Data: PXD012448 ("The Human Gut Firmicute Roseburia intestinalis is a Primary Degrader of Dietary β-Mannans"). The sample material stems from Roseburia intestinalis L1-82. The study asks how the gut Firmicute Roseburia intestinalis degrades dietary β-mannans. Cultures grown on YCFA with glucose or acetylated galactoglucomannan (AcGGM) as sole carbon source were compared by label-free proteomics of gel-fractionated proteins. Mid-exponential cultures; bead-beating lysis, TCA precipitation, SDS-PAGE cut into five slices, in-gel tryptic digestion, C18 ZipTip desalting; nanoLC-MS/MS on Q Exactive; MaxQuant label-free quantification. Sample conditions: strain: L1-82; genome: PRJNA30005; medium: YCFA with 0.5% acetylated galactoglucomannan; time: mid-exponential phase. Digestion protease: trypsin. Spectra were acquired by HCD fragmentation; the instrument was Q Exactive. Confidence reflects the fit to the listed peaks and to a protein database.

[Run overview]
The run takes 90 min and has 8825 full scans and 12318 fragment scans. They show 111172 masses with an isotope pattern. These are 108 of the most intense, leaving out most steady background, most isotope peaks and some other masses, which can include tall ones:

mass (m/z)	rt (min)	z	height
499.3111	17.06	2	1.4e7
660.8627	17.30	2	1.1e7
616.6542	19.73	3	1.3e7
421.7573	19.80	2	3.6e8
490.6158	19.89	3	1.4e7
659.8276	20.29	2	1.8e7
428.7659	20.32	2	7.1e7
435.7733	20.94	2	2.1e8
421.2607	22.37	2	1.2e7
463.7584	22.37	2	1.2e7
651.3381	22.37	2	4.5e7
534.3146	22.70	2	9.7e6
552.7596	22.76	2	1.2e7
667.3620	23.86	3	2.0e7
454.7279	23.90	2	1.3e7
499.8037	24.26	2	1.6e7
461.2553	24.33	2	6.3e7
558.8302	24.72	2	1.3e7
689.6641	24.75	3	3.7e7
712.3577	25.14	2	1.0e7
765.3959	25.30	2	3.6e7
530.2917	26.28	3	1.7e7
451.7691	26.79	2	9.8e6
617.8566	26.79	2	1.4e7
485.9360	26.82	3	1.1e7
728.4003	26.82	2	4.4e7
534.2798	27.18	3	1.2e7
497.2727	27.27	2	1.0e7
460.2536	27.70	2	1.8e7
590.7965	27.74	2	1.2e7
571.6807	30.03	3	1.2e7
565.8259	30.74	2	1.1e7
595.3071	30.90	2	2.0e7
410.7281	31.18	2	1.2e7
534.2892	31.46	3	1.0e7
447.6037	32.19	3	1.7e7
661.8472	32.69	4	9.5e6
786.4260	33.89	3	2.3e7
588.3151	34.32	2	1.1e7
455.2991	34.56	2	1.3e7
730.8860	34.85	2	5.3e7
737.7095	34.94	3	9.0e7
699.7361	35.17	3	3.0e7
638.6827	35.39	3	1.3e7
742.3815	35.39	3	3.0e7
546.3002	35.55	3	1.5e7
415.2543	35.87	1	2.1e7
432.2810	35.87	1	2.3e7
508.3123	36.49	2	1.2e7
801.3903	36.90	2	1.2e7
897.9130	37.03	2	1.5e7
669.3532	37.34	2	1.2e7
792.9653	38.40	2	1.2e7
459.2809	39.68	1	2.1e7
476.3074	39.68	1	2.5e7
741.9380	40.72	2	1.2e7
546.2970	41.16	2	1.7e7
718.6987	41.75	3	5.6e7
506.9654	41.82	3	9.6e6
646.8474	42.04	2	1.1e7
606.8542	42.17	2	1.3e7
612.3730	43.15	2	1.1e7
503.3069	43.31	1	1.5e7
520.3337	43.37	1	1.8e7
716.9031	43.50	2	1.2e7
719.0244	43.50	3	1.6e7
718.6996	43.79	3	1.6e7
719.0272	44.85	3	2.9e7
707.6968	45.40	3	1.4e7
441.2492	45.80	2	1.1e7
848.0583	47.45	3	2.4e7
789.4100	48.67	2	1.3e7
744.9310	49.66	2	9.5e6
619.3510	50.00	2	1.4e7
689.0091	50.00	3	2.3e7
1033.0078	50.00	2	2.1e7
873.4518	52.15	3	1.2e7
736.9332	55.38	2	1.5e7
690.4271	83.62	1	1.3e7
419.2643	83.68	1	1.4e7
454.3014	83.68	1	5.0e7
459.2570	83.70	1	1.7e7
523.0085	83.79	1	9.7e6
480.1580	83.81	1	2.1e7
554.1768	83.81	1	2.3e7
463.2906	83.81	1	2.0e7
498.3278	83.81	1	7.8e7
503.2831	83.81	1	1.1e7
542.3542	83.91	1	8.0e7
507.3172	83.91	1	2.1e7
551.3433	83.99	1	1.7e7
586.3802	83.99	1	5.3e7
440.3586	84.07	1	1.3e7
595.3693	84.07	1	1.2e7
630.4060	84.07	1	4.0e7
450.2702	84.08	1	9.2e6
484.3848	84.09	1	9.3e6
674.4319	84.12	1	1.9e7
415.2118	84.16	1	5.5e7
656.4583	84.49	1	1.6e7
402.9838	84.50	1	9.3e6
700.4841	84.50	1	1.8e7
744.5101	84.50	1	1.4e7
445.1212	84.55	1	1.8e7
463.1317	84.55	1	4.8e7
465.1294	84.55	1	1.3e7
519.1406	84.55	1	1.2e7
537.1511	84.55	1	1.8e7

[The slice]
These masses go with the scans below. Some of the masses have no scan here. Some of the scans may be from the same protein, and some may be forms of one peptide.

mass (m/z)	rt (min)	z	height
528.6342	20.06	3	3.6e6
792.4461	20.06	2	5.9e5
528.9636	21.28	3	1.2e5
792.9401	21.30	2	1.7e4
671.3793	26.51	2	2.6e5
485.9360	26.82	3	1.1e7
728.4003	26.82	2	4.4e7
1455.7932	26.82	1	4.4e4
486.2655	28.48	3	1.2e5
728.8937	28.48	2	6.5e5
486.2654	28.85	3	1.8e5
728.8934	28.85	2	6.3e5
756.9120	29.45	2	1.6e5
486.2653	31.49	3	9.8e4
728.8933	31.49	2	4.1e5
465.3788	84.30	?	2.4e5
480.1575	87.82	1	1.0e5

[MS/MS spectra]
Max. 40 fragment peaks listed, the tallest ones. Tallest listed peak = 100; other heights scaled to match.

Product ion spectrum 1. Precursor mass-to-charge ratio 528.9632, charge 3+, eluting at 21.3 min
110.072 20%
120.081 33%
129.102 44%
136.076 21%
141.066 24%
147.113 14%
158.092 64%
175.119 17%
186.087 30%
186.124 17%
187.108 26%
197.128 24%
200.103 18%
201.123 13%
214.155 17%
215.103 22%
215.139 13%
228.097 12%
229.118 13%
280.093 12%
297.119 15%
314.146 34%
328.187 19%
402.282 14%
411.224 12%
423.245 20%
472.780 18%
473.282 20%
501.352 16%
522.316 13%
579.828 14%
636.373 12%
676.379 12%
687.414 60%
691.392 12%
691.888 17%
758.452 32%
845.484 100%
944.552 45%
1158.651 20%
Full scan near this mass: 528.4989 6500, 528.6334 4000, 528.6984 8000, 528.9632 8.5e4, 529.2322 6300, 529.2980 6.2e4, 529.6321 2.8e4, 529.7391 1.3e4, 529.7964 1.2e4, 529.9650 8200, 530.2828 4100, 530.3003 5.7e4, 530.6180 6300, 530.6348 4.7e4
Interpretation: NAQIDVVSAGQ[Deamidated]VVRK, good, 95%
Labelled peaks: 129.102 -> y1-H2O, 147.113 -> y1, 158.092 -> a2, 186.087 -> b2, 187.108 -> VS internal, 200.103 -> AQ internal, 201.123 -> ID-CO internal, 215.103 -> DV internal, 229.118 -> ID internal, 297.119 -> b3-NH3, 314.146 -> b3, 328.187 -> IDV internal, 402.282 -> y3, 423.245 -> y8²⁺, 472.780 -> y9²⁺, 473.282 -> y9²⁺ iso1, 501.352 -> y4, 522.316 -> y10²⁺, 579.828 -> y11²⁺, 636.373 -> y12²⁺, 687.414 -> y6, 691.392 -> y13-H2O²⁺, 691.888 -> y13-NH3²⁺, 758.452 -> y7, 845.484 -> y8, 944.552 -> y9, 1158.651 -> y11

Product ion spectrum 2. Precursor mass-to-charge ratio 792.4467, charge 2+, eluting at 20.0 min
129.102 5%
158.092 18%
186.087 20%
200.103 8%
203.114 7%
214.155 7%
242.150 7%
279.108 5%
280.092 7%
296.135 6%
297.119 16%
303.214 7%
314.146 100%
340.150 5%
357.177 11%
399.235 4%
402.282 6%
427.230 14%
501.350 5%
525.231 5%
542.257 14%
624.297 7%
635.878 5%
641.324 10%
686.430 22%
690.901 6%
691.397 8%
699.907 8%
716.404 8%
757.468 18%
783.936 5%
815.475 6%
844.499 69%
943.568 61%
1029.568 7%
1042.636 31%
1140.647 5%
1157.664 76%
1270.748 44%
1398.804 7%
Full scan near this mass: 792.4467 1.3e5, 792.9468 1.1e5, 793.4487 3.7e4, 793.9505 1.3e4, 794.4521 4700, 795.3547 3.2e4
Relative to scan 1, the neutral mass is about 0.99 Da lighter. Recurring here: scan 1's b2, b3, y3 and y4. Moved by the same mass: scan 1's y6 to 686.430, y7 to 757.468, y8 to 844.499, y9 to 943.568, y11 to 1157.664.
Interpretation: NAQIDVVSAGQVVRK, firm, 99%
Labelled peaks: 129.102 -> y1-H2O, 158.092 -> a2, 186.087 -> b2, 200.103 -> AQ internal, 214.155 -> QI-CO internal, 242.150 -> QI internal, 296.135 -> b3-H2O, 297.119 -> b3-NH3, 303.214 -> y2, 314.146 -> b3, 357.177 -> QID internal, 399.235 -> a4, 402.282 -> y3, 427.230 -> b4, 501.350 -> y4, 525.231 -> b5-NH3, 542.257 -> b5, 624.297 -> b6-NH3, 635.878 -> y12²⁺, 641.324 -> b6, 686.430 -> y6, 690.901 -> y13-H2O²⁺, 691.397 -> y13-NH3²⁺, 699.907 -> y13²⁺, 757.468 -> y7, 783.936 -> p-NH3²⁺, 844.499 -> y8, 943.568 -> y9, 1042.636 -> y10, 1140.647 -> y11-NH3, 1157.664 -> y11, 1270.748 -> y12, 1398.804 -> y13

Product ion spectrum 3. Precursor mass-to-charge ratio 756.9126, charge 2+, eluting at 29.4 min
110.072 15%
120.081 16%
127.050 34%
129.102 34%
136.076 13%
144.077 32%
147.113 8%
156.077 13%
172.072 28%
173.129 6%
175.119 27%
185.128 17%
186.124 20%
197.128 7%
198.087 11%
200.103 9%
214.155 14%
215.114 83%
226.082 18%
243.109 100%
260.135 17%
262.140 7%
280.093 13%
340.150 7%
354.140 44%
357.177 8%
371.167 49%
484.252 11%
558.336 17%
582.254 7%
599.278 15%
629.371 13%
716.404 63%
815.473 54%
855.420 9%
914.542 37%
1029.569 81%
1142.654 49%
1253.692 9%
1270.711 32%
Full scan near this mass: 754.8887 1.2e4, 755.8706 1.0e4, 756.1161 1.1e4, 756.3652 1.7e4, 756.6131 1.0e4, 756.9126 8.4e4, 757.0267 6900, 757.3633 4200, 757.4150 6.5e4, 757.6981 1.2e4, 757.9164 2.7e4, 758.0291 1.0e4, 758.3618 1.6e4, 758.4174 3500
Interpretation: [Carbamidomethyl]-NAQIDVVSAGQVVR, fair, 75%
Labelled peaks: 144.077 -> a1, 172.072 -> b1, 175.119 -> y1, 200.103 -> AQ internal, 215.114 -> a2, 226.082 -> b2-NH3, 243.109 -> b2, 354.140 -> b3-NH3, 357.177 -> QID internal, 371.167 -> b3, 484.252 -> b4, 558.336 -> y5, 582.254 -> b5-NH3, 599.278 -> b5, 629.371 -> y6, 716.404 -> y7, 815.473 -> y8, 914.542 -> y9, 1029.569 -> y10, 1142.654 -> y11, 1253.692 -> y12-NH3, 1270.711 -> y12

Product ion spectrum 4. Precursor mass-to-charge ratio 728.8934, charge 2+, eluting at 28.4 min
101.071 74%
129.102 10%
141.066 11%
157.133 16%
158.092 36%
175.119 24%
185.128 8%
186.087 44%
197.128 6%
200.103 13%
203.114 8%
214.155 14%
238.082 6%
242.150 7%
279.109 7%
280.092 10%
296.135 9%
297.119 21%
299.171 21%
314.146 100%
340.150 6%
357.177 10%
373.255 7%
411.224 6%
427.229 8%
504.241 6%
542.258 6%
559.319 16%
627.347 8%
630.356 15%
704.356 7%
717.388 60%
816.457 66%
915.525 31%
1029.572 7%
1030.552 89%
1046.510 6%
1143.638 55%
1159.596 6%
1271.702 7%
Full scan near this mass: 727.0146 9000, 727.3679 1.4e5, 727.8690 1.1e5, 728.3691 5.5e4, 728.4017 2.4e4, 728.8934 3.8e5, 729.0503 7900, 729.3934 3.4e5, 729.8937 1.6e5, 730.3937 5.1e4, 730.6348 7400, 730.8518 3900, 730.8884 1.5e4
Relative to scan 1, the neutral mass is about 128.10 Da lighter. Shared peaks include scan 1's b2 and b3. Moved by the same mass: that scan's y4 to 373.255 (y3 here), y6 to 559.319 (y5 here), y7 to 630.356 (y6 here), y8 to 717.388 (y7 here), y9 to 816.457 (y8 here).
Interpretation: NAQIDVVSAGQ[Deamidated]VVR, firm, 98%
Labelled peaks: 101.071 -> Q immonium, 158.092 -> a2, 175.119 -> y1, 186.087 -> b2, 200.103 -> AQ internal, 214.155 -> QI-CO internal, 242.150 -> QI internal, 296.135 -> b3-H2O, 297.119 -> b3-NH3, 314.146 -> b3, 357.177 -> QID internal, 373.255 -> y3, 427.229 -> b4, 542.258 -> b5, 559.319 -> y5, 627.347 -> y12-H2O²⁺, 630.356 -> y6, 717.388 -> y7, 816.457 -> y8, 915.525 -> y9, 1030.552 -> y10, 1143.638 -> y11, 1271.702 -> y12

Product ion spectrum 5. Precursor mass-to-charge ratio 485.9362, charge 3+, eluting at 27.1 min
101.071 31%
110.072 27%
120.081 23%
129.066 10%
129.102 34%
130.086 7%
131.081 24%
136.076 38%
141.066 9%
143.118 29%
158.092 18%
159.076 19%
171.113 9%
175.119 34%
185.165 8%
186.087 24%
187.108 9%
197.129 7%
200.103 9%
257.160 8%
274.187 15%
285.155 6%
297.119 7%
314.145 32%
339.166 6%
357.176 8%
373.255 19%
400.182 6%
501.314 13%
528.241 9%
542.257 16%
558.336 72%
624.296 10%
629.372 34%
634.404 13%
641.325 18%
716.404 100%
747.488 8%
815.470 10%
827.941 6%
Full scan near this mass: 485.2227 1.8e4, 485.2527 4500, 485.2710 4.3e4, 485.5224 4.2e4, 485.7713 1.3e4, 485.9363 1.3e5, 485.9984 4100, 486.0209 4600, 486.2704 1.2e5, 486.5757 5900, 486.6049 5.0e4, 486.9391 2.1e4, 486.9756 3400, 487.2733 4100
Against scan 4, this peptide measures about 0.99 Da lighter. The peaks in common include scan 4's b2, b3, b5, y1 and y3. Moved by the same mass: scan 4's y5 to 558.336, y6 to 629.372, y7 to 716.404, y8 to 815.470.
Interpretation: NAQIDVVSAGQVVR, firm, 99%
Labelled peaks: 101.071 -> Q immonium, 129.066 -> AG internal, 131.081 -> SA-CO internal, 141.066 -> SA-H2O internal, 158.092 -> a2, 159.076 -> SA internal, 175.119 -> y1, 186.087 -> b2, 187.108 -> VS internal, 200.103 -> AQ internal, 257.160 -> y2-NH3, 274.187 -> y2, 285.155 -> GQV internal, 297.119 -> b3-NH3, 314.145 -> b3, 357.176 -> QID internal, 373.255 -> y3, 501.314 -> y4, 542.257 -> b5, 558.336 -> y5, 624.296 -> b6-NH3, 629.372 -> y6, 641.325 -> b6, 716.404 -> y7, 815.470 -> y8

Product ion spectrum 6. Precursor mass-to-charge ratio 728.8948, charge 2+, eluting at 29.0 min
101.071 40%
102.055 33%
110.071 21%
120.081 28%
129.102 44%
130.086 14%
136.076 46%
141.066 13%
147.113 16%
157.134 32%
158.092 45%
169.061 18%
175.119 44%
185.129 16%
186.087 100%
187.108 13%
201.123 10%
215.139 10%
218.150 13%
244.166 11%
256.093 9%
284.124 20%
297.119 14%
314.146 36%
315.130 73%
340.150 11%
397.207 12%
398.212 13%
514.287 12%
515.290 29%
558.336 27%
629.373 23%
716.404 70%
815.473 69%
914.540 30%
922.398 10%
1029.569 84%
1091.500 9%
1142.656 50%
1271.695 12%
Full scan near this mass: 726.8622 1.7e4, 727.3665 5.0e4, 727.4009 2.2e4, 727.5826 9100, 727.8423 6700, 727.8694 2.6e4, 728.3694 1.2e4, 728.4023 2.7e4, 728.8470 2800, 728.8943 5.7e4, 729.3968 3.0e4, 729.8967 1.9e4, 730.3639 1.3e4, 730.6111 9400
The same precursor as scan 4. A modification may sit on another residue here, which would move the fragments between the two sites. Shared peaks include that scan's b2, y1 and y12.
Interpretation: NAQ[Deamidated]IDVVSAGQVVR, firm, 98%
Labelled peaks: 101.071 -> Q immonium, 158.092 -> a2, 169.061 -> b2-NH3, 175.119 -> y1, 186.087 -> b2, 187.108 -> VS internal, 297.119 -> b3-H2O, 315.130 -> b3, 515.290 -> y10²⁺, 558.336 -> y5, 629.373 -> y6, 716.404 -> y7, 815.473 -> y8, 914.540 -> y9, 1029.569 -> y10, 1142.656 -> y11, 1271.695 -> y12

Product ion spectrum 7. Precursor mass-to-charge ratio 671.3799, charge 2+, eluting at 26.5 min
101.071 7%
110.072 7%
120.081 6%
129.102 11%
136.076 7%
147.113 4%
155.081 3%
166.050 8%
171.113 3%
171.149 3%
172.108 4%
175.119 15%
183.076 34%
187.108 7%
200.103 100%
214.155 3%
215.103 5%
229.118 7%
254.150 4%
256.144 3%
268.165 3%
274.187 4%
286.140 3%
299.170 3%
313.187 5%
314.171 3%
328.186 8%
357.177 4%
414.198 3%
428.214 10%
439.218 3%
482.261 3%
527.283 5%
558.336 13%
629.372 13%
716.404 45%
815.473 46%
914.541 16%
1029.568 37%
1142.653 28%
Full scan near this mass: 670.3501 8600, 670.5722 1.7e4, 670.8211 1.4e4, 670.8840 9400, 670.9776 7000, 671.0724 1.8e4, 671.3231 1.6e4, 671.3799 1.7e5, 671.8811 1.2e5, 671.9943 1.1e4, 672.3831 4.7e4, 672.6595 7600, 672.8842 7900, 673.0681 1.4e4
Compared with scan 5, this peptide measures about 114.04 Da lighter. Recurring here: that scan's y1, y2, y5, y6, y7 and y8. Shifted by that mass: that scan's b3 to 200.103 (b2 here), b5 to 428.214 (b4 here), b6 to 527.283 (b5 here).
Interpretation: AQIDVVSAGQVVR, firm, 99%
Labelled peaks: 101.071 -> Q immonium, 172.108 -> a2, 175.119 -> y1, 183.076 -> b2-NH3, 187.108 -> VS internal, 200.103 -> b2, 215.103 -> DV internal, 229.118 -> ID internal, 274.187 -> y2, 313.187 -> b3, 314.171 -> DVV internal, 328.186 -> IDV internal, 357.177 -> QID internal, 428.214 -> b4, 527.283 -> b5, 558.336 -> y5, 629.372 -> y6, 716.404 -> y7, 815.473 -> y8, 914.541 -> y9, 1029.568 -> y10, 1142.653 -> y11

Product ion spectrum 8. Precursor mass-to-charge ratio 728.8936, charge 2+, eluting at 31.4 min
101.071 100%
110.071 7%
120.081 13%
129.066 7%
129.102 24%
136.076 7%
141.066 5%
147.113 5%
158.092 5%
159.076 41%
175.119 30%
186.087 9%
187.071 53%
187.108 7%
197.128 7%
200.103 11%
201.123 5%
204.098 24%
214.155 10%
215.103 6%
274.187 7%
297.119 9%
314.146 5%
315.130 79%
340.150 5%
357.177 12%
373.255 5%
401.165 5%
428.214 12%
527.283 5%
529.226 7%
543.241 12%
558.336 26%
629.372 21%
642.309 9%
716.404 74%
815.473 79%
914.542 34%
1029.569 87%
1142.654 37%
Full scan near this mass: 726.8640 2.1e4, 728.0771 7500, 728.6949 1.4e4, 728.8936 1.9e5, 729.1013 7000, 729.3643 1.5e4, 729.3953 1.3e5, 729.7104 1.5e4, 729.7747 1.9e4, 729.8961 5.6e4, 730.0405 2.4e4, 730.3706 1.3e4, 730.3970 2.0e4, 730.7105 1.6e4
Same precursor as scan 6, but 2 min later. A modification may sit on another residue here, which would move the fragments between the two sites. Shared peaks include that scan's y1, y5, y6, y7, y8, y9, y10 and y11.
Interpretation: N[Deamidated]AQIDVVSAGQVVR, good, 95%
Labelled peaks: 101.071 -> Q immonium, 129.066 -> AG internal, 158.092 -> y1-NH3, 159.076 -> a2, 175.119 -> y1, 186.087 -> GQ internal, 187.071 -> b2, 187.108 -> VS internal, 200.103 -> AQ internal, 215.103 -> DV internal, 274.187 -> y2, 297.119 -> b3-H2O, 315.130 -> b3, 357.177 -> QID internal, 373.255 -> y3, 428.214 -> b4, 543.241 -> b5, 558.336 -> y5, 629.372 -> y6, 642.309 -> b6, 716.404 -> y7, 815.473 -> y8, 914.542 -> y9, 1029.569 -> y10, 1142.654 -> y11

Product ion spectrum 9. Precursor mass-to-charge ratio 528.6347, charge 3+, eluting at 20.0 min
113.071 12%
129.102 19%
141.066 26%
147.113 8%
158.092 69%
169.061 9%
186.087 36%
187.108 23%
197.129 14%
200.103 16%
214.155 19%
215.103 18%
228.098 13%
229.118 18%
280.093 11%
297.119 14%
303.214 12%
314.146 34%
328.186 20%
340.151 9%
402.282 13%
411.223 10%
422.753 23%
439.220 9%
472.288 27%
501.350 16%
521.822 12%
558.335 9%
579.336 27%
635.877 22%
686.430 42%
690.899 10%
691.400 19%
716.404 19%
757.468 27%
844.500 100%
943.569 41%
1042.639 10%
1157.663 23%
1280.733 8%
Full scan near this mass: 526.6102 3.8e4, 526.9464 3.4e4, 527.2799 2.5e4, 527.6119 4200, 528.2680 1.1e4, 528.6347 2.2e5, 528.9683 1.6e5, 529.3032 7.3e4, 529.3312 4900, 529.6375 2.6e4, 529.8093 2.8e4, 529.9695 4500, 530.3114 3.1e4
The same neutral mass as scan 2, in a different charge state and at about the same time. The peaks in common include scan 2's y4, y6, y7, y8, y9, y10, y11 and y12²⁺.
Interpretation: NAQIDVVSAGQVVRK, firm, 99%
Labelled peaks: 129.102 -> y1-H2O, 147.113 -> y1, 158.092 -> a2, 169.061 -> b2-NH3, 186.087 -> b2, 187.108 -> VS internal, 200.103 -> AQ internal, 215.103 -> DV internal, 229.118 -> ID internal, 297.119 -> b3-NH3, 303.214 -> y2, 314.146 -> b3, 328.186 -> IDV internal, 402.282 -> y3, 422.753 -> y8²⁺, 472.288 -> y9²⁺, 501.350 -> y4, 521.822 -> y10²⁺, 579.336 -> y11²⁺, 635.877 -> y12²⁺, 686.430 -> y6, 690.899 -> y13-H2O²⁺, 691.400 -> y13-NH3²⁺, 757.468 -> y7, 844.500 -> y8, 943.569 -> y9, 1042.639 -> y10, 1157.663 -> y11

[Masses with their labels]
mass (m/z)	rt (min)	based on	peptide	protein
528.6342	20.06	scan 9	NAQIDVVSAGQVVRK	Membrane-associated protease 1 (C7GEF0)
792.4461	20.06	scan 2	NAQIDVVSAGQVVRK	Membrane-associated protease 1 (C7GEF0)
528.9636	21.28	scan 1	NAQIDVVSAGQ[Deamidated]VVRK	Membrane-associated protease 1 (C7GEF0)
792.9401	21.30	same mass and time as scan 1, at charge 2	NAQIDVVSAGQ[Deamidated]VVRK	Membrane-associated protease 1 (C7GEF0)
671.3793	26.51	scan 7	AQIDVVSAGQVVR	Membrane-associated protease 1 (C7GEF0)
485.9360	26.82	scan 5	NAQIDVVSAGQVVR	Membrane-associated protease 1 (C7GEF0)
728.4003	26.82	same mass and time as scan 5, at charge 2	NAQIDVVSAGQVVR	Membrane-associated protease 1 (C7GEF0)
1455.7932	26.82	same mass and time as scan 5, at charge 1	NAQIDVVSAGQVVR	Membrane-associated protease 1 (C7GEF0)
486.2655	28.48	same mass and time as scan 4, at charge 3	NAQIDVVSAGQ[Deamidated]VVR	Membrane-associated protease 1 (C7GEF0)
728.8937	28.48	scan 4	NAQIDVVSAGQ[Deamidated]VVR	Membrane-associated protease 1 (C7GEF0)
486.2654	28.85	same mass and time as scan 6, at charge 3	NAQ[Deamidated]IDVVSAGQVVR	Membrane-associated protease 1 (C7GEF0)
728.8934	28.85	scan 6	NAQ[Deamidated]IDVVSAGQVVR	Membrane-associated protease 1 (C7GEF0)
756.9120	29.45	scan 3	[Carbamidomethyl]-NAQIDVVSAGQVVR (uncertain)	Membrane-associated protease 1 (C7GEF0), if the peptide is right
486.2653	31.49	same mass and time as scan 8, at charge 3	N[Deamidated]AQIDVVSAGQVVR	Membrane-associated protease 1 (C7GEF0)
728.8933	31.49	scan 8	N[Deamidated]AQIDVVSAGQVVR	Membrane-associated protease 1 (C7GEF0)
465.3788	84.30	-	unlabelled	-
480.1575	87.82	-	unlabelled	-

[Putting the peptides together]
- Scans 1, 2, 4, 5, 6, 7, 8 and 9: 3 peptides of Membrane-associated protease 1 (RIL182_02786, C7GEF0). These scans cover residues 82-96 of its 142 residues. Scan 3 may belong here too.